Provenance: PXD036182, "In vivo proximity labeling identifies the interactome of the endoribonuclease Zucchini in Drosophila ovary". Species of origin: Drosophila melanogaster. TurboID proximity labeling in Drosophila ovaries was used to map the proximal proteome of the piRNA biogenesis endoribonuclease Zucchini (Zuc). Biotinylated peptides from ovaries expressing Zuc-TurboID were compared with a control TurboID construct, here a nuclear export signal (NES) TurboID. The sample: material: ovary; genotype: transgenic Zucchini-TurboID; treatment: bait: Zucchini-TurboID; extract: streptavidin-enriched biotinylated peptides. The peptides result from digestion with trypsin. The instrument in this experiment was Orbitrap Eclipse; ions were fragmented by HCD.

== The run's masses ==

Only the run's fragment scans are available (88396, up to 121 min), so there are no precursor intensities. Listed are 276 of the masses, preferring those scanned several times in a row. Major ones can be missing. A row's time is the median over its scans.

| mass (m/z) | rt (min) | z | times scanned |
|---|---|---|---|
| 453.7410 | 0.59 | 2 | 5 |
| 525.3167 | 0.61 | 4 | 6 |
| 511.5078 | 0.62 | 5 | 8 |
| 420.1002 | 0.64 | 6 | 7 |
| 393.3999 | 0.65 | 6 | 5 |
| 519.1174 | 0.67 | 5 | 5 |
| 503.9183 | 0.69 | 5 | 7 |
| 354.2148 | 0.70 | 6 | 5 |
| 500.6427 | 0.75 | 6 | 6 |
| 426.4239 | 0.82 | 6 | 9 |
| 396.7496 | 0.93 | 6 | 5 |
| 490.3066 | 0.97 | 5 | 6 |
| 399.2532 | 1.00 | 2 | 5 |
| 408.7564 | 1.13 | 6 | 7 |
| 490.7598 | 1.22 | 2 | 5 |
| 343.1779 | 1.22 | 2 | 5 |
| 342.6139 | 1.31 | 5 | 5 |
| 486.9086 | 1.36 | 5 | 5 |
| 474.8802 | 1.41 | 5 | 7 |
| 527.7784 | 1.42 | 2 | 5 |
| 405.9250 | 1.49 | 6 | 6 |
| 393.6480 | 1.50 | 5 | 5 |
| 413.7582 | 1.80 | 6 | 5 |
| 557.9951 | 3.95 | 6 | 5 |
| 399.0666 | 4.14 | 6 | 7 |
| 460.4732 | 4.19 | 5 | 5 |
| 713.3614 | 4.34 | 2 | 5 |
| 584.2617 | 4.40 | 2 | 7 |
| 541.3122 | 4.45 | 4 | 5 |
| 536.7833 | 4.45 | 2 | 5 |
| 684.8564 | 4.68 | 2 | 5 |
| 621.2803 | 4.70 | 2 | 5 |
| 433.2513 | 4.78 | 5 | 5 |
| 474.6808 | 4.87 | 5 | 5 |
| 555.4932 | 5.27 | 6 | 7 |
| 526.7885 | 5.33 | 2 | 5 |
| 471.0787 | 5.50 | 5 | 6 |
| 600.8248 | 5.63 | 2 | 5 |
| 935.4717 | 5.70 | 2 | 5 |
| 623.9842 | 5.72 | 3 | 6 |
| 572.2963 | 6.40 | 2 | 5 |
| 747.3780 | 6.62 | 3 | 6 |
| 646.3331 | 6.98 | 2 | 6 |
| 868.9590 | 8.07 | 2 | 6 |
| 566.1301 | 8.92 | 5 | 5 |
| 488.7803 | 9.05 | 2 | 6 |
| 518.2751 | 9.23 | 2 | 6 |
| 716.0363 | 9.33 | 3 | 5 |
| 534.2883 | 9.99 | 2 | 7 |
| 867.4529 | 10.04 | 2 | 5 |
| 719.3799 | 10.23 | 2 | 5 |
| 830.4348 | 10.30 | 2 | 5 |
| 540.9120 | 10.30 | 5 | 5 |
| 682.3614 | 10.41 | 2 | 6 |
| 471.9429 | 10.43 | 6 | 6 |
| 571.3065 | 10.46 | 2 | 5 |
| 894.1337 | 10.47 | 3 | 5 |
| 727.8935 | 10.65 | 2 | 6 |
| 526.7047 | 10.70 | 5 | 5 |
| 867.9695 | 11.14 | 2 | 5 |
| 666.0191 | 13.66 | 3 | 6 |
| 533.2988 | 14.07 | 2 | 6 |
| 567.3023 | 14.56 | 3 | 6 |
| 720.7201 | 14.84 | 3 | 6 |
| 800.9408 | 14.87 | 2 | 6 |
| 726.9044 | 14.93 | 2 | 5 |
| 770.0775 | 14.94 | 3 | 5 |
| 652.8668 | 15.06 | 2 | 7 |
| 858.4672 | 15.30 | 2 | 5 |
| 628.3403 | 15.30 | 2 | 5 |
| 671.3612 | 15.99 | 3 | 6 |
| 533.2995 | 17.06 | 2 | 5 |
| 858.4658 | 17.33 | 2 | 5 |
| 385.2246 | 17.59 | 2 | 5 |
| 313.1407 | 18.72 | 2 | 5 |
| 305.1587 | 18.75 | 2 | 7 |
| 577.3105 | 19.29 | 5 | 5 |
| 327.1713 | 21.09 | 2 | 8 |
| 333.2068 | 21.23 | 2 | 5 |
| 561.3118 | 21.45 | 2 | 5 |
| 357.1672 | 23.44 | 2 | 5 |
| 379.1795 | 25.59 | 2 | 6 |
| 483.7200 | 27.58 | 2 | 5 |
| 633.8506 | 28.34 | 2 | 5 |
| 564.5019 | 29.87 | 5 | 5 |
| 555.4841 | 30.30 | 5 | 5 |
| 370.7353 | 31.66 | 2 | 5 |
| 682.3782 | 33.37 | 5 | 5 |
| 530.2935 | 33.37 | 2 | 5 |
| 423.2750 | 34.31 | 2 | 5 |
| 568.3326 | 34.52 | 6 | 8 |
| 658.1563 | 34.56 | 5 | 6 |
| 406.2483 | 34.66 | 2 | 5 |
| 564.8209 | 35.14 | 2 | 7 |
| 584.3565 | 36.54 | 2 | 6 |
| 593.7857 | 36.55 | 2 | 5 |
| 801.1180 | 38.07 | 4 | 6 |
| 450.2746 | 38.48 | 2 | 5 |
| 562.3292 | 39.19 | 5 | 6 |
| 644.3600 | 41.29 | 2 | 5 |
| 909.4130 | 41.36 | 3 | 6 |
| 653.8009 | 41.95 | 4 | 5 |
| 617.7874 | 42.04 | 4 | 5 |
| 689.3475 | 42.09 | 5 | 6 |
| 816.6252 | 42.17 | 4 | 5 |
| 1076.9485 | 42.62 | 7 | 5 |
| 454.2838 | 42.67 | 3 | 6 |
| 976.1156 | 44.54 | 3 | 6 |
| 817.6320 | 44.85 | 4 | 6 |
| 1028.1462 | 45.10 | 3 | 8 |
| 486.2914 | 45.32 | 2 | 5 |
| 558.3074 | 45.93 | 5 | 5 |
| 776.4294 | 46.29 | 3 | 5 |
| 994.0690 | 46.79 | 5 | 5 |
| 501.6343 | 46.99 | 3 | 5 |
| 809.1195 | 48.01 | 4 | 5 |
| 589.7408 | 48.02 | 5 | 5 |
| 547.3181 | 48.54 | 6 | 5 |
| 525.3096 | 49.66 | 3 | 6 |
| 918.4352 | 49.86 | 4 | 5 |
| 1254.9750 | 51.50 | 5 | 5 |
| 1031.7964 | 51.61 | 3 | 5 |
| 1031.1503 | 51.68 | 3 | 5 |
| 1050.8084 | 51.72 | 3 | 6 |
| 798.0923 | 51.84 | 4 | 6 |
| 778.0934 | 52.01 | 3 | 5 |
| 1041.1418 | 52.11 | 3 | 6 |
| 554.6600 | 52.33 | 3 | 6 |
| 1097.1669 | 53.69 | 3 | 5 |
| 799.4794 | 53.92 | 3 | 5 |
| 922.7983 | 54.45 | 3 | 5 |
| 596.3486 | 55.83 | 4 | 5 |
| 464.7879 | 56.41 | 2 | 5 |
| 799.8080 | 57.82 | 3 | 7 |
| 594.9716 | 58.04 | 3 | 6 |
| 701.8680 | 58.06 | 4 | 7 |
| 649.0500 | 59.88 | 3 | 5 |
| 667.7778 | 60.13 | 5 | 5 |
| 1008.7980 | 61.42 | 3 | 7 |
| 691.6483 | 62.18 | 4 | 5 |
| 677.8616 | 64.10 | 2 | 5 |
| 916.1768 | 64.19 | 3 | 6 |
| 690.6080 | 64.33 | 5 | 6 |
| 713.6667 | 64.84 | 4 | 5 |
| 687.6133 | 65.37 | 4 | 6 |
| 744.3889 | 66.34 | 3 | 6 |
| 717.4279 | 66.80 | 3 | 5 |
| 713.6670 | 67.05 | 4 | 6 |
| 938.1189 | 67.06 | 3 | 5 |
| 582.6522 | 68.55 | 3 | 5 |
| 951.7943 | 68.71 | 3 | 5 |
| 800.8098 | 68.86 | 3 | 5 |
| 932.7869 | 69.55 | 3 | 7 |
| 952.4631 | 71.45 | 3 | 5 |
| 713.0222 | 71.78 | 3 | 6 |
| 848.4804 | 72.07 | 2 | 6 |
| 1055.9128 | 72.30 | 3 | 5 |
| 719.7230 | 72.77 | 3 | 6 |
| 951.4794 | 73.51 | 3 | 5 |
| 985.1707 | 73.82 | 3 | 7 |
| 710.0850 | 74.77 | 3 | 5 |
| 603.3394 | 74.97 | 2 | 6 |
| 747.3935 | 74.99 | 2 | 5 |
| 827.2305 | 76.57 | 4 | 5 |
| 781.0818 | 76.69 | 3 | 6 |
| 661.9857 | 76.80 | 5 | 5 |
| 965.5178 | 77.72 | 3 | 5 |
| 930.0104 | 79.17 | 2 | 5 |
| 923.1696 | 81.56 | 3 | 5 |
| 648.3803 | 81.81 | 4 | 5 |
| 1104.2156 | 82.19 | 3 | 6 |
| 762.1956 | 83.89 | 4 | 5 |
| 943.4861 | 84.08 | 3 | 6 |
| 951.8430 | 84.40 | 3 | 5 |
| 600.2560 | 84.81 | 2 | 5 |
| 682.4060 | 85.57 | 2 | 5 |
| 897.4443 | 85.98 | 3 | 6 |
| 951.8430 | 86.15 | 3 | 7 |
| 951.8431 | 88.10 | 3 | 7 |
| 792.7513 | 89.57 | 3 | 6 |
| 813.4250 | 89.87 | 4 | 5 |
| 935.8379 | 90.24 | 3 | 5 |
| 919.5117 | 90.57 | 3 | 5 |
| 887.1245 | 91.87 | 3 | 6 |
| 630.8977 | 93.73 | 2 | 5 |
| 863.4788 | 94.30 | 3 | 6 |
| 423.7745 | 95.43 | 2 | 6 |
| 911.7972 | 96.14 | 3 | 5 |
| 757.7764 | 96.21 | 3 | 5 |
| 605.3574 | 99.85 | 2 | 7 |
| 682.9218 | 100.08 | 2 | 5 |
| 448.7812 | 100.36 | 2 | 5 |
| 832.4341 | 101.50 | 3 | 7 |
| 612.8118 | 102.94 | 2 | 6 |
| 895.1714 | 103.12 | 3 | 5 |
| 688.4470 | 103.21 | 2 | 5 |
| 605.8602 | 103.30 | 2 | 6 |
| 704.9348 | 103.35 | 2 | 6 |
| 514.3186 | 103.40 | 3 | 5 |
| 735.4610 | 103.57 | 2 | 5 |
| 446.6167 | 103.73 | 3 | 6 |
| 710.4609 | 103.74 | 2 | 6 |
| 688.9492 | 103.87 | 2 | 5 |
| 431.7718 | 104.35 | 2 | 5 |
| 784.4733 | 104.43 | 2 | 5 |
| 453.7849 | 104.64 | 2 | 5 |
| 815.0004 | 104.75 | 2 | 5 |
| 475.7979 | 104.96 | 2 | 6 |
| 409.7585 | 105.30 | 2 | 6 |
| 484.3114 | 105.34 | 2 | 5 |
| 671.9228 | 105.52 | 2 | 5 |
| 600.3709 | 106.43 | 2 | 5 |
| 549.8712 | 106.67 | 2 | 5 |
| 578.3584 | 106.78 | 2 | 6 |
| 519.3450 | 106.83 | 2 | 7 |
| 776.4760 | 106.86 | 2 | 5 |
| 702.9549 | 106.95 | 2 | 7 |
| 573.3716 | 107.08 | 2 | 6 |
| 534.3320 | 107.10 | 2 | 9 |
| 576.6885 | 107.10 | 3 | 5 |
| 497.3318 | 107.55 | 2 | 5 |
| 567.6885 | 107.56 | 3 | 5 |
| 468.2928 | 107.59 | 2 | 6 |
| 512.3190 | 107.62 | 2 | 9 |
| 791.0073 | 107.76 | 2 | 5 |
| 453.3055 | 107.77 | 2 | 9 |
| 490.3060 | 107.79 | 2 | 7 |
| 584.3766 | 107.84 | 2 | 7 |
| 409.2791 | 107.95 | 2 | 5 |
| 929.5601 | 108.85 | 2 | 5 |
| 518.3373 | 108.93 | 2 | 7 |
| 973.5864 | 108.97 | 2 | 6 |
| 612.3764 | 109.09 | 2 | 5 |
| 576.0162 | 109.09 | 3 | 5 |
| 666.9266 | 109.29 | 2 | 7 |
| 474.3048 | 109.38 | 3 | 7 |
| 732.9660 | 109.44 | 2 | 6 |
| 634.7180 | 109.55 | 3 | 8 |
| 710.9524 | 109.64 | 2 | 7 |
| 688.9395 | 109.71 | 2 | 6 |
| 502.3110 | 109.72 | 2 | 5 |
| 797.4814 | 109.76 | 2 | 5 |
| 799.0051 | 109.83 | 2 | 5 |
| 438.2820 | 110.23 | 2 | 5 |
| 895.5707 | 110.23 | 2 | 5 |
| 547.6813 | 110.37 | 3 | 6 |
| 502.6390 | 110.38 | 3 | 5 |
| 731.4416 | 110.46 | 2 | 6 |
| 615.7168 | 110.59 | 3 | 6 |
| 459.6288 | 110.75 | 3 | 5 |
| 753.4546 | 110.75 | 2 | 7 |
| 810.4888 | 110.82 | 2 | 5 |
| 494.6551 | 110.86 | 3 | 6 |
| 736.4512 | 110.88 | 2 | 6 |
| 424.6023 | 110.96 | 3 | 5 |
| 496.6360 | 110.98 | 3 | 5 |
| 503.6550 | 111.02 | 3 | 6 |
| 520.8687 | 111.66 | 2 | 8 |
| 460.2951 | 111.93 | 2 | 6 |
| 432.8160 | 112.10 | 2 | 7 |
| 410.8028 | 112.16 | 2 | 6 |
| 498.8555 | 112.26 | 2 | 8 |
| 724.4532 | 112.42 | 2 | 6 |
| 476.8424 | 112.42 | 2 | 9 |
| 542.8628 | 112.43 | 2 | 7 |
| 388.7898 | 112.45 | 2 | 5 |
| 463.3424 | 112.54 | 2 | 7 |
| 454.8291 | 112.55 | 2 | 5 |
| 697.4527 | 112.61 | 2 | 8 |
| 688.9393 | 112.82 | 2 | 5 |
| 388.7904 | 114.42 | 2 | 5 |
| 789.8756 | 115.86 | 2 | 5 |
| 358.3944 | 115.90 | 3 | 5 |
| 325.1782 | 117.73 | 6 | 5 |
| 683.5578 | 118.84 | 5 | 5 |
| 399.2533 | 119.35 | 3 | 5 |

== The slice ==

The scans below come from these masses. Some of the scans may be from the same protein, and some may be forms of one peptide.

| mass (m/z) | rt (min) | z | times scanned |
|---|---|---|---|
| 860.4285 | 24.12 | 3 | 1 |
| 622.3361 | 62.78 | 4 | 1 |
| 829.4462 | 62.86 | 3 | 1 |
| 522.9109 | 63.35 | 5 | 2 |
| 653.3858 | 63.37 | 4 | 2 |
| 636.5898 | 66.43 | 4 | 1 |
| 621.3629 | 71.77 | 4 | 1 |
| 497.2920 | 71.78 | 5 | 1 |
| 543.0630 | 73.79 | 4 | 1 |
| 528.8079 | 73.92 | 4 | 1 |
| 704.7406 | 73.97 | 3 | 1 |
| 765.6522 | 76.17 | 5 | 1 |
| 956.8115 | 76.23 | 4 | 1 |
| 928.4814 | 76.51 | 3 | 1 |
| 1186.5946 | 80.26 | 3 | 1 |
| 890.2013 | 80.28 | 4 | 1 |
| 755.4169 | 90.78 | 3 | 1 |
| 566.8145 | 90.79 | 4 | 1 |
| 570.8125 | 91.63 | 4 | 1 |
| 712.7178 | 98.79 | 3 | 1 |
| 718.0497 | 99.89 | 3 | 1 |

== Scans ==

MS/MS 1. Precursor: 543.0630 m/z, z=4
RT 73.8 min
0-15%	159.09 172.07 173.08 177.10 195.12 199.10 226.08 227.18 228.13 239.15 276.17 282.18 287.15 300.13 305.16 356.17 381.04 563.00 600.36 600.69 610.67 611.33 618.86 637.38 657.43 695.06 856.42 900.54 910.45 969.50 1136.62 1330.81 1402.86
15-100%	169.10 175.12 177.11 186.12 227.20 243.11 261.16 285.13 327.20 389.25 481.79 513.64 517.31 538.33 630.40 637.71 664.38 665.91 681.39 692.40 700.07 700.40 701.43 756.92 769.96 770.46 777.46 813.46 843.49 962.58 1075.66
What each peak is: y1 at 175.12; y2 at 276.17; y3 at 389.25; y4 at 517.31; y5 at 664.38; y6 at 777.46; y7 at 962.58; y7²⁺ at 481.79; y8 at 1075.66; y8²⁺ at 538.33; y10²⁺ at 630.40; y11 at 1330.81; y11²⁺ at 665.91; y12²⁺ at 701.43; y13²⁺ at 769.96; y13³⁺ at 513.64; y14²⁺ at 843.49; y15³⁺ at 600.36; y18³⁺ at 700.07; b3 at 243.11; b9 at 910.45; y3-H2O²⁺ at 186.12; b3-NH3 at 226.08; GN internal at 172.07; LL internal at 227.18; LF internal at 261.16; FH internal at 285.13; GNQ internal at 300.13; AAAL internal at 327.20; FHA internal at 356.17; y15³⁺ iso1 at 600.69; y18³⁺ iso1 at 700.40; y13²⁺ iso1 at 770.46
Proposed sequence: AGNQLFHAAALLK(+57.02)LFQLTR [high, 90%]

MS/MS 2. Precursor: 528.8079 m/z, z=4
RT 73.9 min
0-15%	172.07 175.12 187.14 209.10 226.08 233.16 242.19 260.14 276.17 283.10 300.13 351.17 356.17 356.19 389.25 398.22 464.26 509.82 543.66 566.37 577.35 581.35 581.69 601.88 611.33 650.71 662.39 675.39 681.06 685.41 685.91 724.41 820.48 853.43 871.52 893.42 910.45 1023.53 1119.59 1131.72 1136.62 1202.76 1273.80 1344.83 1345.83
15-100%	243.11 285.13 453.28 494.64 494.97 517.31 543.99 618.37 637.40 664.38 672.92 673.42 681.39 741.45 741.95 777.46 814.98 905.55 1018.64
Compared with scan 1, the neutral mass is about 57.02 Da lighter. Shared peaks include scan 1's b3, b9, y1, y2, y3, y4, y5 and y6. Moved by the same mass, divided by the ion's charge: that scan's y7 to 905.55, y7²⁺ to 453.28, y8 to 1018.64, y8²⁺ to 509.82, y10²⁺ to 601.88.
What each peak is: y1 at 175.12; y2 at 276.17; y3 at 389.25; y4 at 517.31; y5 at 664.38; y6 at 777.46; y7 at 905.55; y7²⁺ at 453.28; y8 at 1018.64; y8²⁺ at 509.82; y9 at 1131.72; y9²⁺ at 566.37; y10 at 1202.76; y10²⁺ at 601.88; y11 at 1273.80; y11²⁺ at 637.40; y12 at 1344.83; y12²⁺ at 672.92; y13²⁺ at 741.45; y13³⁺ at 494.64; y14²⁺ at 814.98; y14³⁺ at 543.66; y15²⁺ at 871.52; y15³⁺ at 581.35; y18³⁺ at 681.06; b3 at 243.11; b9 at 910.45; b3-NH3 at 226.08; b9-NH3 at 893.42; GN internal at 172.07; HA internal at 209.10; LK internal at 242.19; FH internal at 285.13; GNQ internal at 300.13; FHA internal at 356.17; NQL internal at 356.19; LFH internal at 398.22; y13³⁺ iso1 at 494.97; y15³⁺ iso1 at 581.69; y12²⁺ iso1 at 673.42; y18³⁺ iso1 at 681.39; y13²⁺ iso1 at 741.95; y12 iso1 at 1345.83
Proposed sequence: AGNQLFHAAALLKLFQLTR [very high, 99%]

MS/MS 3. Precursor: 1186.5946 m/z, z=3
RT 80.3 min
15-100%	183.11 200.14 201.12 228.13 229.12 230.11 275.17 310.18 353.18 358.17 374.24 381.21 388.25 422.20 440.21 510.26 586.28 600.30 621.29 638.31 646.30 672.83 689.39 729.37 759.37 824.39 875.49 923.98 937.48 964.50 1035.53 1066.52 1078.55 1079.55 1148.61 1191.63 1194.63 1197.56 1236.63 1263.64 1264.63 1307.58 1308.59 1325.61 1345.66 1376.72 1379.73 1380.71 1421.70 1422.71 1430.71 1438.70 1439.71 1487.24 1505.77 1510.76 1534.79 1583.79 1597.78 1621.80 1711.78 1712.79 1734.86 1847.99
What each peak is: y2 at 310.18; y3 at 381.21; y4 at 510.26; y5 at 638.31; y6 at 824.39; y7 at 937.48; y8 at 1066.52; y9 at 1197.56; y10 at 1325.61; y11 at 1438.70; y14 at 1711.78; b2 at 229.12; b5 at 586.28; b11²⁺ at 672.83; b12²⁺ at 729.37; b15²⁺ at 923.98; y5-NH3 at 621.29; y10-NH3 at 1308.59; y11-NH3 at 1421.70; b4-H2O at 440.21; b12-H2O at 1439.71; a2 at 201.12; TQ internal at 230.11; TQQ internal at 358.17; y11-NH3 iso1 at 1422.71; y14 iso1 at 1712.79
Proposed sequence: VETQQLC(+57.02)LDTRLYLLDSAIQMELWQEAYK [very high, 99%]

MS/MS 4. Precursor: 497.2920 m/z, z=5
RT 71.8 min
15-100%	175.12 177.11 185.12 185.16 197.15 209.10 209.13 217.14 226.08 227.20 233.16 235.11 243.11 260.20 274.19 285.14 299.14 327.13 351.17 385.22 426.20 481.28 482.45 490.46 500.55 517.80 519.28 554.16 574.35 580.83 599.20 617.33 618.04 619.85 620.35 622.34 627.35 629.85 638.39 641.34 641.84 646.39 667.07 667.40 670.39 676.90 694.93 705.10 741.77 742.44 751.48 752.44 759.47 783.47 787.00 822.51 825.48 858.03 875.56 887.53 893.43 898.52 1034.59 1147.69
Against scan 1, the neutral mass is about 313.20 Da heavier. The peaks in common include scan 1's b3. Moved by the same mass, divided by the ion's charge: that scan's y7²⁺ to 638.39 (y10²⁺ here), y8²⁺ to 694.93 (y11²⁺ here), y10²⁺ to 787.00 (y13²⁺ here), y11²⁺ to 822.51 (y14²⁺ here), y12²⁺ to 858.03 (y15²⁺ here).
What each peak is: y2 at 260.20; y5 at 646.39; y6 at 759.47; y7 at 887.53; y8 at 1034.59; y8²⁺ at 517.80; y9 at 1147.69; y9²⁺ at 574.35; y10²⁺ at 638.39; y11²⁺ at 694.93; y12²⁺ at 751.48; y13²⁺ at 787.00; y14²⁺ at 822.51; y15²⁺ at 858.03; y16³⁺ at 618.04; y17³⁺ at 667.07; b3 at 243.11; y6-NH3 at 742.44; b3-NH3 at 226.08; b9-NH3 at 893.43; y17³⁺ iso1 at 667.40
Proposed sequence: AGNQLFHAAALLKLFQLTRELK [very high, 99%]

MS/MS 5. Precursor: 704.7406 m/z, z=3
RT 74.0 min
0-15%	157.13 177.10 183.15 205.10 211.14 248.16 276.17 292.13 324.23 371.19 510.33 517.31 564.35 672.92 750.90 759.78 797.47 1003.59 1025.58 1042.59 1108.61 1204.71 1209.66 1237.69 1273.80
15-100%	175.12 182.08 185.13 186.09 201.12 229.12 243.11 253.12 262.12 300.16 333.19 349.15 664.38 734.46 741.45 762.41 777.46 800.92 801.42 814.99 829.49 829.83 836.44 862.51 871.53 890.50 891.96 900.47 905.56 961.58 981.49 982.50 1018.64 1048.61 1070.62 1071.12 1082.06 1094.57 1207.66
The same neutral mass as scan 2, in a different charge state and at about the same time. Recurring here: that scan's y6, y7, y8, y11, y12²⁺, y13²⁺, y14²⁺ and y15²⁺.
What each peak is: y1 at 175.12; y2 at 276.17; y4 at 517.31; y5 at 664.38; y6 at 777.46; y7 at 905.56; y8 at 1018.64; y11 at 1273.80; y12²⁺ at 672.92; y13²⁺ at 741.45; y14²⁺ at 814.99; y15²⁺ at 871.53; b3 at 243.11; b10 at 981.49; b11 at 1094.57; b12 at 1207.66; y15-H2O²⁺ at 862.51
Proposed sequence: AGNQLFHAAALLKLFQLTR [very high, 99%]
Further peaks fit a co-eluting peptide: GFGVSVQGIIIYR [z=2] - b2 at 205.10; b3 at 262.12; y4 at 564.35; y6 at 734.46; y8 at 961.58; y9 at 1048.61; y11 at 1204.71

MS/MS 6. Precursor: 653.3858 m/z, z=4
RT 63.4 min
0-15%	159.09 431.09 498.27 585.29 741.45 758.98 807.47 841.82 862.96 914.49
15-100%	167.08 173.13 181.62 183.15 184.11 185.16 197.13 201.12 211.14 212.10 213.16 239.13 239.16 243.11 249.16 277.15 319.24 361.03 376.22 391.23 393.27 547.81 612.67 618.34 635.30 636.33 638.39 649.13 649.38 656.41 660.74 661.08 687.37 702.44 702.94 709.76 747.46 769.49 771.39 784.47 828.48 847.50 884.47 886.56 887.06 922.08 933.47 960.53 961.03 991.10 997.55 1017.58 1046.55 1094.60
Compared with scan 4, this peptide measures about 128.09 Da heavier. The peaks in common include that scan's b3. Shifted by that mass, divided by the ion's charge: scan 4's y9²⁺ to 638.39 (y10²⁺ here), y10²⁺ to 702.44 (y11²⁺ here), y11²⁺ to 758.98 (y12²⁺ here), y14²⁺ to 886.56 (y15²⁺ here), y15²⁺ to 922.08 (y16²⁺ here).
What each peak is: y10²⁺ at 638.39; y11²⁺ at 702.44; y12²⁺ at 758.98; y15²⁺ at 886.56; y16²⁺ at 922.08; y17³⁺ at 660.74; y18³⁺ at 709.76; y19³⁺ at 747.46; b3 at 243.11; y5-NH3 at 656.41; b18-NH3²⁺ at 961.03; parent-NH3⁴⁺ at 649.13; parent-NH3⁴⁺ iso1 at 649.38; y17³⁺ iso1 at 661.08; y11²⁺ iso1 at 702.94; y15²⁺ iso1 at 887.06
Proposed sequence: AGNQLFHAAALLKLFQLTRELKK [high, 90%]

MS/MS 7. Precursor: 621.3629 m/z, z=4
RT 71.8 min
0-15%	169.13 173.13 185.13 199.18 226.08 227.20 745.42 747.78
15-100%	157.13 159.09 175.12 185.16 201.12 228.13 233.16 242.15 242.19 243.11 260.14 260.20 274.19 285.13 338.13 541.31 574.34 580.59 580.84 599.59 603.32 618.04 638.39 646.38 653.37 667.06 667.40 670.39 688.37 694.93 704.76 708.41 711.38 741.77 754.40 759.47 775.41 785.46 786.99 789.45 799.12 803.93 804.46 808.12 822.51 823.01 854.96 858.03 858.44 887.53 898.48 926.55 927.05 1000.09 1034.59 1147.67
Same neutral mass as scan 4, in a different charge state and at about the same time. Recurring here: scan 4's y9²⁺, y10²⁺, y11²⁺, y13²⁺, y14²⁺, y15²⁺, y16³⁺ and y17³⁺.
What each peak is: y2 at 260.20; y5 at 646.38; y6 at 759.47; y7 at 887.53; y8 at 1034.59; y9 at 1147.67; y9²⁺ at 574.34; y10²⁺ at 638.39; y11²⁺ at 694.93; y13²⁺ at 786.99; y14²⁺ at 822.51; y15²⁺ at 858.03; y16²⁺ at 926.55; y16³⁺ at 618.04; y17²⁺ at 1000.09; y17³⁺ at 667.06; y18³⁺ at 704.76; y20³⁺ at 785.46; y21³⁺ at 804.46; b3 at 243.11; y2-H2O at 242.19; b3-NH3 at 226.08; b15-H2O²⁺ at 789.45; AL-CO internal at 157.13; AL internal at 185.13; QL internal at 242.15; FH internal at 285.13; y17³⁺ iso1 at 667.40; y14²⁺ iso1 at 823.01; y16²⁺ iso1 at 927.05
Proposed sequence: AGNQLFHAAALLKLFQLTRELK [very high, 99%]

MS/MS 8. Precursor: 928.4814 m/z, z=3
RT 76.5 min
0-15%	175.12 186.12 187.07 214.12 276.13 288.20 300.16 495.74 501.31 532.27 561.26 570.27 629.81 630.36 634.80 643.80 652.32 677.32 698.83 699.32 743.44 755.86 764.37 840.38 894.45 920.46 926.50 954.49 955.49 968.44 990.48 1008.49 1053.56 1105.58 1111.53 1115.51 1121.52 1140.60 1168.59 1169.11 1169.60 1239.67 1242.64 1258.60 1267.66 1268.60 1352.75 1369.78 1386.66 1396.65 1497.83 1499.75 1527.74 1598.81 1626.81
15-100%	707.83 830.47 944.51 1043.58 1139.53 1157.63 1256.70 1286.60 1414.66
What each peak is: y1 at 175.12; y2 at 288.20; y4 at 501.31; y5 at 630.36; y6 at 743.44; y7 at 830.47; y8 at 944.51; y9 at 1043.58; y10 at 1157.63; y11 at 1256.70; y12 at 1369.78; y13 at 1497.83; y19²⁺ at 1169.11; y20²⁺ at 1242.64; b2 at 187.07; b3 at 300.16; b7 at 894.45; b8 at 1008.49; b9 at 1139.53; b9²⁺ at 570.27; b10 at 1286.60; b10²⁺ at 643.80; b11 at 1414.66; b11²⁺ at 707.83; b12 at 1527.74; b12²⁺ at 764.37; b13 at 1626.81; b15²⁺ at 920.46; y8-H2O at 926.50; y10-NH3 at 1140.60; y11-NH3 at 1239.67; y12-NH3 at 1352.75; b8-H2O at 990.48; b8-H2O²⁺ at 495.74; b9-H2O at 1121.52; b9-H2O²⁺ at 561.26; b10-H2O at 1268.60; b10-H2O²⁺ at 634.80; b11-H2O at 1396.65; b11-H2O²⁺ at 698.83; b11-NH3²⁺ at 699.32; b12-NH3²⁺ at 755.86; a9 at 1111.53; a10 at 1258.60; a11 at 1386.66; a12 at 1499.75; a13 at 1598.81; VN-CO internal at 186.12; VN internal at 214.12; FQ internal at 276.13; y19²⁺ iso1 at 1169.60
Proposed sequence: EGLFQYRNMFQLVNVNSLENVIR [very high, 99%]

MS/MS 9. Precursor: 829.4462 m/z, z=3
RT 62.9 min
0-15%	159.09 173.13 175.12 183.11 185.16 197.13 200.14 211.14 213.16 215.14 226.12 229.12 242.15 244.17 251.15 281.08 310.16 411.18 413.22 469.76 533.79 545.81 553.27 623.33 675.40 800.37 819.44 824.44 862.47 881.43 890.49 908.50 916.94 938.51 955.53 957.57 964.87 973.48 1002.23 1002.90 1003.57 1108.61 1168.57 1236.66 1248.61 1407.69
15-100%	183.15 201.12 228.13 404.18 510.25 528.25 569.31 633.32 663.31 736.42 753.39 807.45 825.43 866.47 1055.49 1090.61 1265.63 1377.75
What each peak is: y1 at 175.12; y5 at 663.31; y6 at 800.37; y9 at 1055.49; y9²⁺ at 528.25; y10 at 1168.57; y11 at 1265.63; y11²⁺ at 633.32; b4 at 411.18; b5 at 510.25; b6 at 623.33; b7 at 736.42; b8 at 807.45; b9 at 908.50; b11 at 1108.61; y11-NH3 at 1248.61; b9-H2O at 890.49; b10-H2O at 1003.57; b11-H2O at 1090.61; b11-H2O²⁺ at 545.81; LS-CO internal at 173.13; LS-H2O internal at 183.11; IP-CO internal at 183.15; VL-CO internal at 185.16; TL-H2O internal at 197.13; LS internal at 201.12; IP internal at 211.14; VL internal at 213.16; TL internal at 215.14
Proposed sequence: MAAHVLLATLSIPLPSAHPEFDR [very high, 99%]

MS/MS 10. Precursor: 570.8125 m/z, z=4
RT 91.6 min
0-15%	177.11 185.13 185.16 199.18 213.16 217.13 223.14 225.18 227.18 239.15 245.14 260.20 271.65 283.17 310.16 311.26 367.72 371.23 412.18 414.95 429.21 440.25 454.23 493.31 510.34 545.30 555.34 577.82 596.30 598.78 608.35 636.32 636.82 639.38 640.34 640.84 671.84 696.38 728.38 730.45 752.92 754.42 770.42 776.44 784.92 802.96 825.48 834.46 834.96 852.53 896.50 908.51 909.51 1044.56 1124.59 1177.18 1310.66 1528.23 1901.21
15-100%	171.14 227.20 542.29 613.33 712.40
What each peak is: y2 at 260.20; y4 at 510.34; y5 at 639.38; y6 at 770.42; y7 at 1124.59; y8²⁺ at 636.32; y9²⁺ at 671.84; y10²⁺ at 728.38; y11²⁺ at 784.92; y12²⁺ at 834.46; b4 at 429.21; b5 at 542.29; b5²⁺ at 271.65; b6 at 613.33; b7 at 712.40; b8 at 825.48; y4-NH3 at 493.31; y10-CH4SO²⁺ at 696.38; y11-CH4SO²⁺ at 752.92; b4-NH3 at 412.18; b6-NH3 at 596.30; y8²⁺ iso1 at 636.82; y12²⁺ iso1 at 834.96
Proposed sequence: KGENLAVLIAM(+15.99)K(+226.08)MEHILK [high, 90%]

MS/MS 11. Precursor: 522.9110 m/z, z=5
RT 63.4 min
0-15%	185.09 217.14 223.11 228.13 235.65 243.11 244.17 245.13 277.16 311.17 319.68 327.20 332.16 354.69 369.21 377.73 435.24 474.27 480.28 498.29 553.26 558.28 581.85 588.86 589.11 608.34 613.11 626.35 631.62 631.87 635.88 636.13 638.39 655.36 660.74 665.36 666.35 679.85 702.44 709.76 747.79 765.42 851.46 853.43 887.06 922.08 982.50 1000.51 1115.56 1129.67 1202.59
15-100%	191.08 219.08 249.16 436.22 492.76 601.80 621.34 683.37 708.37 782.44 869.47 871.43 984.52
Same neutral mass as scan 6, at another charge and at about the same time. Shared peaks include that scan's b3, y10²⁺, y11²⁺, y16²⁺, y17³⁺ and y18³⁺.
What each peak is: y9²⁺ at 581.85; y10²⁺ at 638.39; y11²⁺ at 702.44; y16²⁺ at 922.08; y17³⁺ at 660.74; y18³⁺ at 709.76; b3 at 243.11
Proposed sequence: AGNQLFHAAALLKLFQLTRELKK [high, 90%]

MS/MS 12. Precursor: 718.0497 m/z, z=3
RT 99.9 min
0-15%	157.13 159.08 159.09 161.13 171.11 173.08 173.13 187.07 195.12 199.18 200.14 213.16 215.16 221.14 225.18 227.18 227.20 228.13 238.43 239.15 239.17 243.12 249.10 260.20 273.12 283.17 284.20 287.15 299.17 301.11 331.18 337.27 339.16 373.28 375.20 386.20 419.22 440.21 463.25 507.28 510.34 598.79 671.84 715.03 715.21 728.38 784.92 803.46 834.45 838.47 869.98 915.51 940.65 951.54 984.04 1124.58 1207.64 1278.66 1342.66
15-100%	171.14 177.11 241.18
Compared with scan 10, the neutral mass is about 128.09 Da lighter. Recurring here: that scan's y2, y7, y9²⁺, y10²⁺, y11²⁺ and y12²⁺. Shifted by that mass: that scan's b4 to 301.11 (b3 here).
What each peak is: y2 at 260.20; y3 at 373.28; y7 at 1124.58; y9 at 1342.66; y9²⁺ at 671.84; y10²⁺ at 728.38; y11²⁺ at 784.92; y12²⁺ at 834.45; y13²⁺ at 869.98; b2 at 187.07; b3 at 301.11; y9-CH4SO at 1278.66; a2 at 159.08; a3 at 273.12
Proposed sequence: GENLAVLIAM(+15.99)K(+226.08)MEHILK [moderate, 75%] / GENLAVLIAMK(+226.08)M(+15.99)EHILK [very low, 10%]
The doubt is over which residue is modified.

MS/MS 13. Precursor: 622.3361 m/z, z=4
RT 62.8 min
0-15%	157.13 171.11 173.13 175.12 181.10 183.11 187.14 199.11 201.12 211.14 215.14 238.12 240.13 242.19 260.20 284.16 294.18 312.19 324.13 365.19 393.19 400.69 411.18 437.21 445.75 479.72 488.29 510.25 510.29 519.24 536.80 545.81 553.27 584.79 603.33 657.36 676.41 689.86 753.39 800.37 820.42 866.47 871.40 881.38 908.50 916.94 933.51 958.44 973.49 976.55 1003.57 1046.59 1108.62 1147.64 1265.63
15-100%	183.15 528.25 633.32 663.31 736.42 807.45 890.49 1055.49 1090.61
Same neutral mass as scan 9, at another charge and at about the same time. Recurring here: scan 9's b11, y1, y5, y6, y9, y9²⁺, y11 and y11²⁺.
What each peak is: y1 at 175.12; y3 at 437.21; y5 at 663.31; y6 at 800.37; y6²⁺ at 400.69; y7 at 871.40; y8 at 958.44; y8²⁺ at 479.72; y9 at 1055.49; y9²⁺ at 528.25; y10²⁺ at 584.79; y11 at 1265.63; y11²⁺ at 633.32; y12²⁺ at 689.86; b4 at 411.18; b5 at 510.25; b7 at 736.42; b8 at 807.45; b9 at 908.50; b11 at 1108.62; y9-H2O²⁺ at 519.24; b9-H2O at 890.49; b9-H2O²⁺ at 445.75; b10-H2O at 1003.57; b11-H2O at 1090.61; b11-H2O²⁺ at 545.81; LS-CO internal at 173.13; LS-H2O internal at 183.11; IP-CO internal at 183.15; TL-CO internal at 187.14; LS internal at 201.12; IP internal at 211.14; TL internal at 215.14; PSAH internal at 393.19; PLPSAH internal at 603.33
Proposed sequence: MAAHVLLATLSIPLPSAHPEFDR [very high, 99%]

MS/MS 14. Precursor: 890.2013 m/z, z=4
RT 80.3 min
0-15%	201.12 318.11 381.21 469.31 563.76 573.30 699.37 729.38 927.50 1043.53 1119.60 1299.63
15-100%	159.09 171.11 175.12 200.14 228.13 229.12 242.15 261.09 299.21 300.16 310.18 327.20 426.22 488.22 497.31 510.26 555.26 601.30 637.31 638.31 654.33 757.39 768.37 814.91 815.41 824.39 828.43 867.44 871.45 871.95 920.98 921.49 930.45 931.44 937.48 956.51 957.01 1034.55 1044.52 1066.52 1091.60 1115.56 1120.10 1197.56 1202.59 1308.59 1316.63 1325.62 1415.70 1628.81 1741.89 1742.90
The same neutral mass as scan 3, in a different charge state and at about the same time. Recurring here: scan 3's y3, y4, y5, y6, y7, y8, y9 and y10.
What each peak is: y2 at 310.18; y3 at 381.21; y4 at 510.26; y5 at 638.31; y6 at 824.39; y7 at 937.48; y8 at 1066.52; y9 at 1197.56; y10 at 1325.62; b2 at 229.12; b6 at 699.37; b14²⁺ at 867.44; y10-NH3 at 1308.59; a2 at 201.12; immonium W at 159.09
Proposed sequence: VETQQLC(+57.02)LDTRLYLLDSAIQMELWQEAYK [high, 90%]

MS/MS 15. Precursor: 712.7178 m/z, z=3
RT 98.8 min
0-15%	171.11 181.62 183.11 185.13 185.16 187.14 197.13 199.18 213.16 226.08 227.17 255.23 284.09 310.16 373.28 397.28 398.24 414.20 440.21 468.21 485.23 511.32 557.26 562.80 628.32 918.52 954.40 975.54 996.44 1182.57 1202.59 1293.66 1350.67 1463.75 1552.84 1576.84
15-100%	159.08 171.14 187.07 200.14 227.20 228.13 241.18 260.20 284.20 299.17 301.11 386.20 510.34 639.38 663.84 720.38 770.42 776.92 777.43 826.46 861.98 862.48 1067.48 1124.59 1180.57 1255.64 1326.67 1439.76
Relative to scan 10, the neutral mass is about 144.09 Da lighter. Recurring here: scan 10's y2, y4, y5, y6 and y7.
What each peak is: y2 at 260.20; y3 at 373.28; y3²⁺ at 187.14; y4 at 510.34; y5 at 639.38; y6 at 770.42; y7 at 1124.59; y7²⁺ at 562.80; y8 at 1255.64; y8²⁺ at 628.32; y9 at 1326.67; y9²⁺ at 663.84; y10 at 1439.76; y10²⁺ at 720.38; y11 at 1552.84; y11²⁺ at 776.92; y12²⁺ at 826.46; y13²⁺ at 861.98; y14²⁺ at 918.52; y15²⁺ at 975.54; b2 at 187.07; b3 at 301.11; b4 at 414.20; b5 at 485.23; b3-NH3 at 284.09; b5-NH3 at 468.21; a2 at 159.08; a4 at 386.20; AV internal at 171.11; LA internal at 185.13; VL-CO internal at 185.16; LI-CO internal at 199.18; NL-CO internal at 200.14; VL internal at 213.16; LI internal at 227.17; NL internal at 228.13; LAV internal at 284.20; NLA internal at 299.17; LAVL internal at 397.28; NLAV internal at 398.24; AMK(+226.08) internal at 557.26; y11²⁺ iso1 at 777.43; y13²⁺ iso1 at 862.48
Proposed sequence: GENLAVLIAMK(+226.08)MEHILK [high, 90%]

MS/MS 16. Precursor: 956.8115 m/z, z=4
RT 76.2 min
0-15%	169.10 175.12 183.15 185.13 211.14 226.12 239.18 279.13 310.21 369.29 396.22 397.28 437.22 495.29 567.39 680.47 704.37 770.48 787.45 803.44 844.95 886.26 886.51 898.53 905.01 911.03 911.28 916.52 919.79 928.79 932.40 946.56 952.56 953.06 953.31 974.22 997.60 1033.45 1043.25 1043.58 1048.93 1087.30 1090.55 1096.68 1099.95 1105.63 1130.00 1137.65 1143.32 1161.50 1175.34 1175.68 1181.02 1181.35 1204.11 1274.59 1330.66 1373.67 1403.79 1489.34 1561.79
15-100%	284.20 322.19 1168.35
What each peak is: y1 at 175.12; y2 at 322.19; y3 at 437.22; y9 at 1090.55; y27³⁺ at 1048.93; y29³⁺ at 1105.63; y30³⁺ at 1143.32; y31³⁺ at 1181.02; b2 at 185.13; b3 at 284.20; b4 at 397.28; b6 at 567.39; b7 at 680.47; b32³⁺ at 1168.35; a4 at 369.29; parent-NH3⁴⁺ at 952.56; PQ internal at 226.12; GLPQ internal at 396.22; y31³⁺ iso1 at 1181.35
Proposed sequence: LAVLLGLPQPPTRVSLIREVVRLNVPQLVSEDFR [high, 90%]
Further peaks fit a co-eluting peptide: LPPTFLDASKIANEVLQTGYDYTEGK [z=3] - b2 at 211.14; y8 at 932.40; y9 at 1033.45; y10 at 1161.50; y11 at 1274.59; y12 at 1373.67

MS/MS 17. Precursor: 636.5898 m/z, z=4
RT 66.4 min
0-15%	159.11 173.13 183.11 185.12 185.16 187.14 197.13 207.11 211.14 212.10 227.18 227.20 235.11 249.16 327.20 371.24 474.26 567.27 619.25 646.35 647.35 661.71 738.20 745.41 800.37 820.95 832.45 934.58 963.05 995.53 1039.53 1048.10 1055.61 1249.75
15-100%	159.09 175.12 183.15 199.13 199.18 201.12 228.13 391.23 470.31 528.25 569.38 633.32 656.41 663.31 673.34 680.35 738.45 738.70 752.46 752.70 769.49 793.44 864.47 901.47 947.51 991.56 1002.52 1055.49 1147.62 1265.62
What each peak is: y1 at 175.12; y5 at 663.31; y6 at 800.37; y9 at 1055.49; y9²⁺ at 528.25; y11 at 1265.62; y11²⁺ at 633.32; b5 at 567.27; b6 at 680.35; b7 at 793.44; b8 at 864.47; b9-H2O at 947.51; b9-H2O²⁺ at 474.26; b11-H2O at 1147.62
Proposed sequence: MAAH(+57.02)VLLATLSIPLPSAHPEFDR [very low, 20%] / (+57.02)-MAAHVLLATLSIPLPSAHPEFDR [very low, 10%]
The doubt is over which residue is modified.

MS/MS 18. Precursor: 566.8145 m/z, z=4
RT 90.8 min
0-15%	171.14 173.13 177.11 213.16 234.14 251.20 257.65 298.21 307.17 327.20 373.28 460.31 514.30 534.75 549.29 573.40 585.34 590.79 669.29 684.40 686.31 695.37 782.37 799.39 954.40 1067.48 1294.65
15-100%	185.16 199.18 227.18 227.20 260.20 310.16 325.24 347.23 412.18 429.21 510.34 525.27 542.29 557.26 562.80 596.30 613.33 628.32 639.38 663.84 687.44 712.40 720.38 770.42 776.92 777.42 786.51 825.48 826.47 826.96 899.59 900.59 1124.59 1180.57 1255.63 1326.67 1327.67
Compared with scan 10, this peptide measures about 15.99 Da lighter. Shared peaks include scan 10's b6, b7, b8, y2, y4, y5, y6 and y7. Shifted by that mass, divided by the ion's charge: scan 10's y8²⁺ to 628.32, y9²⁺ to 663.84, y10²⁺ to 720.38, y11²⁺ to 776.92.
What each peak is: y2 at 260.20; y3 at 373.28; y4 at 510.34; y5 at 639.38; y6 at 770.42; y7 at 1124.59; y7²⁺ at 562.80; y8 at 1255.63; y8²⁺ at 628.32; y9 at 1326.67; y9²⁺ at 663.84; y10²⁺ at 720.38; y11²⁺ at 776.92; b4 at 429.21; b5 at 542.29; b6 at 613.33; b6²⁺ at 307.17; b7 at 712.40; b8 at 825.48; b4-NH3 at 412.18; b5-NH3 at 525.27; b6-NH3 at 596.30; b7-NH3 at 695.37; a5 at 514.30; a6 at 585.34; a7 at 684.40; VL-CO internal at 185.16; LI-CO internal at 199.18; VL internal at 213.16; LI internal at 227.18; LIA internal at 298.21; AMK(+226.08) internal at 557.26; y11²⁺ iso1 at 777.42; y9 iso1 at 1327.67
Proposed sequence: KGENLAVLIAMK(+226.08)MEHILK [high, 90%]

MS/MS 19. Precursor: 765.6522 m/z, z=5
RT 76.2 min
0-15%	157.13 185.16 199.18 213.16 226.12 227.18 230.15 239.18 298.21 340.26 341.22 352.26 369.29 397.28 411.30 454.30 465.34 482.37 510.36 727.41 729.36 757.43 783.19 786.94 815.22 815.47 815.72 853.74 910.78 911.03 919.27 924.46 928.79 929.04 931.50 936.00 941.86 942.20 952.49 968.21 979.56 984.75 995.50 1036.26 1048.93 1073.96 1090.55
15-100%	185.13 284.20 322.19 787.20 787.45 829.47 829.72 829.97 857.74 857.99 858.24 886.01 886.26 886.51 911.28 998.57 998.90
The same neutral mass as scan 16, in a different charge state and at about the same time. The peaks in common include that scan's b2, b3, b4, y2, y9 and y27³⁺.
What each peak is: y2 at 322.19; y9 at 1090.55; y27³⁺ at 1048.93; b2 at 185.13; b3 at 284.20; b4 at 397.28; b5 at 510.36; a2 at 157.13; a4 at 369.29; a5 at 482.37
Proposed sequence: LAVLLGLPQPPTRVSLIREVVRLNVPQLVSEDFR [low, 60%]

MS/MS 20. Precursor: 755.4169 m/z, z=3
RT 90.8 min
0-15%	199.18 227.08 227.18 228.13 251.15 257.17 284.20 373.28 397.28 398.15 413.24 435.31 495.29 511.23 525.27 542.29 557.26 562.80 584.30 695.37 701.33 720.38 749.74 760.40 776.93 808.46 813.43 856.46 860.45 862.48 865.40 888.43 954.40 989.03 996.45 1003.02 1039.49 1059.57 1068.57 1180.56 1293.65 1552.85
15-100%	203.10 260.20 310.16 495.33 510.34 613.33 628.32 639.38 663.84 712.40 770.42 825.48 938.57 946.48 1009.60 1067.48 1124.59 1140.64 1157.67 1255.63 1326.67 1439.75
Same neutral mass as scan 18, at another charge and at about the same time. The peaks in common include that scan's y7, y7²⁺, y8, y8²⁺, y9, y9²⁺, y10²⁺ and y11²⁺.
What each peak is: y2 at 260.20; y3 at 373.28; y4 at 510.34; y5 at 639.38; y6 at 770.42; y7 at 1124.59; y7²⁺ at 562.80; y8 at 1255.63; y8²⁺ at 628.32; y9 at 1326.67; y9²⁺ at 663.84; y10 at 1439.75; y10²⁺ at 720.38; y11²⁺ at 776.93; y17²⁺ at 1068.57; b5 at 542.29; b6 at 613.33; b7 at 712.40; b8 at 825.48; b8²⁺ at 413.24; b9 at 938.57; b10 at 1009.60; b11 at 1140.64; b13²⁺ at 813.43; b15²⁺ at 946.48; b16²⁺ at 1003.02; b17²⁺ at 1059.57; b5-NH3 at 525.27; b7-NH3 at 695.37; b8-NH3 at 808.46; parent-NH3³⁺ at 749.74; LI-CO internal at 199.18; LI internal at 227.18; NL internal at 228.13; HI internal at 251.15; LAV internal at 284.20; LAVL internal at 397.28; MEH internal at 398.15; MEHI internal at 511.23; AMK(+226.08) internal at 557.26
Proposed sequence: KGENLAVLIAMK(+226.08)MEHILK [high, 90%]

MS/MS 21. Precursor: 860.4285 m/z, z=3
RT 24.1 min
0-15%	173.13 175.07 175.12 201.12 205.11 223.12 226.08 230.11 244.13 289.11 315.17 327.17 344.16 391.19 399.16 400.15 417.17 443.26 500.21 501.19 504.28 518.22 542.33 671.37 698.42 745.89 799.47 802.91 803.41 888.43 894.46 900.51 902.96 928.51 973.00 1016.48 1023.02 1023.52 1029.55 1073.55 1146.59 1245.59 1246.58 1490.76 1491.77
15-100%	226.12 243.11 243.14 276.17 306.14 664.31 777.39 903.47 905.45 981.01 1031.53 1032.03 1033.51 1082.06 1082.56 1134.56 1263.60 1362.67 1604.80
What each peak is: y1 at 175.12; y2 at 276.17; y3 at 391.19; y4 at 504.28; y5 at 664.31; y6 at 777.39; y7 at 905.45; y8 at 1033.51; y9 at 1134.56; y10 at 1263.60; y11 at 1362.67; y12 at 1490.76; y12²⁺ at 745.89; y13 at 1604.80; y13²⁺ at 802.91; y15²⁺ at 902.96; y17²⁺ at 981.01; y18²⁺ at 1031.53; y19²⁺ at 1082.06; b2 at 175.07; b3 at 289.11; b4 at 417.17; b5 at 518.22; y4-NH3²⁺ at 244.13; y7-NH3 at 888.43; y8-NH3 at 1016.48; y10-H2O at 1245.59; y10-NH3 at 1246.58; y15-NH3²⁺ at 894.46; y18-NH3²⁺ at 1023.02; y19-NH3²⁺ at 1073.55; b4-H2O at 399.16; b4-NH3 at 400.15; b5-H2O at 500.21; b5-NH3 at 501.19; SI-CO internal at 173.13; SI internal at 201.12; QT internal at 230.11; NQ internal at 243.11; NK internal at 243.14; SIN internal at 315.17; NQT internal at 344.16; SINK internal at 443.26; y13²⁺ iso1 at 803.41; y15²⁺ iso1 at 903.47; y18-NH3²⁺ iso1 at 1023.52; y18²⁺ iso1 at 1032.03; y19²⁺ iso1 at 1082.56; y12 iso1 at 1491.77
Proposed sequence: SSNQTTGVSINKVETQQLC(+57.02)LDTR [very high, 99%]

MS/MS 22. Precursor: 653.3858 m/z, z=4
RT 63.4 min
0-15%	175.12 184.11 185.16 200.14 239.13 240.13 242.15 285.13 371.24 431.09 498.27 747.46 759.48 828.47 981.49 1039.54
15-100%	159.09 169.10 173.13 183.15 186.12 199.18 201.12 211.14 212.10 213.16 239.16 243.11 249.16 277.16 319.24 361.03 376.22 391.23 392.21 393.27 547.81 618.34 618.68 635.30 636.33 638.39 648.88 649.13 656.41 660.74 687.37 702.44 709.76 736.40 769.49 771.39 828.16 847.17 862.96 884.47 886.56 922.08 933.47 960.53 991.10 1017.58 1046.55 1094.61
Same precursor as scan 6 and at about the same time. Shared peaks include scan 6's b3, y10²⁺, y11²⁺, y15²⁺, y16²⁺, y17³⁺, y18³⁺ and y19³⁺.
What each peak is: y10²⁺ at 638.39; y11²⁺ at 702.44; y15²⁺ at 886.56; y16²⁺ at 922.08; y17³⁺ at 660.74; y18³⁺ at 709.76; y19³⁺ at 747.46; y21³⁺ at 828.16; y22³⁺ at 847.17; b3 at 243.11; b10 at 981.49; y5-NH3 at 656.41; parent-H2O⁴⁺ at 648.88; parent-NH3⁴⁺ at 649.13; LTR internal at 371.24
Proposed sequence: AGNQLFHAAALLKLFQLTRELKK [very high, 99%]

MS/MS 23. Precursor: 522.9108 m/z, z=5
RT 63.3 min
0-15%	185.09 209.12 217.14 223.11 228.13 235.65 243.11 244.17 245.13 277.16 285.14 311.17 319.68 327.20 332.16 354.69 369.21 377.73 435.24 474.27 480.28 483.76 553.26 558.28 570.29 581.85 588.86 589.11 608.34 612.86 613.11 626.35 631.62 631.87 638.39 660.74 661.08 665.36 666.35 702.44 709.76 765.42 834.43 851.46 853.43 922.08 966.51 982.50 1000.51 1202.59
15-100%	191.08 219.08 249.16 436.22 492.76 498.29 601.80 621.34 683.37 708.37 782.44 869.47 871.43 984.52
Same precursor as scan 11 and at about the same time. Recurring here: that scan's b3, y9²⁺, y10²⁺, y11²⁺, y16²⁺, y17³⁺ and y18³⁺.
What each peak is: y9²⁺ at 581.85; y10²⁺ at 638.39; y11²⁺ at 702.44; y16²⁺ at 922.08; y17³⁺ at 660.74; y18³⁺ at 709.76; b3 at 243.11; y17³⁺ iso1 at 661.08
Proposed sequence: AGNQLFHAAALLKLFQLTRELKK [high, 90%]

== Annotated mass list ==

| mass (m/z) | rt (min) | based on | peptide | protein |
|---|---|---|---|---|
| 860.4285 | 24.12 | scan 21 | SSNQTTGVSINKVETQQLC(+57.02)LDTR | eIF3a |
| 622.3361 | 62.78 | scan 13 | MAAHVLLATLSIPLPSAHPEFDR | eIF3a |
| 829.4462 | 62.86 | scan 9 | MAAHVLLATLSIPLPSAHPEFDR | eIF3a |
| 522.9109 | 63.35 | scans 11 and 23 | AGNQLFHAAALLKLFQLTRELKK | eIF3a |
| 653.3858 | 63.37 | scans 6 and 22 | AGNQLFHAAALLKLFQLTRELKK | eIF3a |
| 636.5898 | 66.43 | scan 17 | MAAH(+57.02)VLLATLSIPLPSAHPEFDR (only a guess) | eIF3a, if the peptide is right |
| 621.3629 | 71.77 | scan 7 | AGNQLFHAAALLKLFQLTRELK | eIF3a |
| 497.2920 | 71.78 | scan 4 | AGNQLFHAAALLKLFQLTRELK | eIF3a |
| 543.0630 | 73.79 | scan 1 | AGNQLFHAAALLK(+57.02)LFQLTR | eIF3a |
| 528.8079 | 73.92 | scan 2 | AGNQLFHAAALLKLFQLTR | eIF3a |
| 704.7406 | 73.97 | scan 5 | AGNQLFHAAALLKLFQLTR | eIF3a |
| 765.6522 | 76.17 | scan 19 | LAVLLGLPQPPTRVSLIREVVRLNVPQLVSEDFR (uncertain) | eIF3a, if the peptide is right |
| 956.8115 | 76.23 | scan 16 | LAVLLGLPQPPTRVSLIREVVRLNVPQLVSEDFR | eIF3a |
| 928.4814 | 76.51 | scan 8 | EGLFQYRNMFQLVNVNSLENVIR | eIF3a |
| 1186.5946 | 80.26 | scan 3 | VETQQLC(+57.02)LDTRLYLLDSAIQMELWQEAYK | eIF3a |
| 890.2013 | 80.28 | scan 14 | VETQQLC(+57.02)LDTRLYLLDSAIQMELWQEAYK | eIF3a |
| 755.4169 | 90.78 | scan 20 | KGENLAVLIAMK(+226.08)MEHILK | Mccc1 |
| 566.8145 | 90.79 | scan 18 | KGENLAVLIAMK(+226.08)MEHILK | Mccc1 |
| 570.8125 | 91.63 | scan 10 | KGENLAVLIAM(+15.99)K(+226.08)MEHILK | Mccc1 |
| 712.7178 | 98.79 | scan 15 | GENLAVLIAMK(+226.08)MEHILK | Mccc1 |
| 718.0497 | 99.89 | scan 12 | GENLAVLIAM(+15.99)K(+226.08)MEHILK (site uncertain) | Mccc1 |

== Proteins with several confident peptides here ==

- Scans 1, 2, 3, 4, 5, 6, 7, 8, 9, 11, 13, 14, 16, 21, 22 and 23: 8 peptides of Eukaryotic translation initiation factor 3 subunit A (eIF3a, Q9VN25). These scans cover residues 71-93, 215-255, 290-312, 322-344 and 359-392 of its 1140 residues. Scans 17 and 19 may belong here too.
- Scans 10, 12, 15, 18 and 20: 2 peptides of GM14617p (Mccc1, Q9V9T5). These scans cover residues 647-664 of its 698 residues.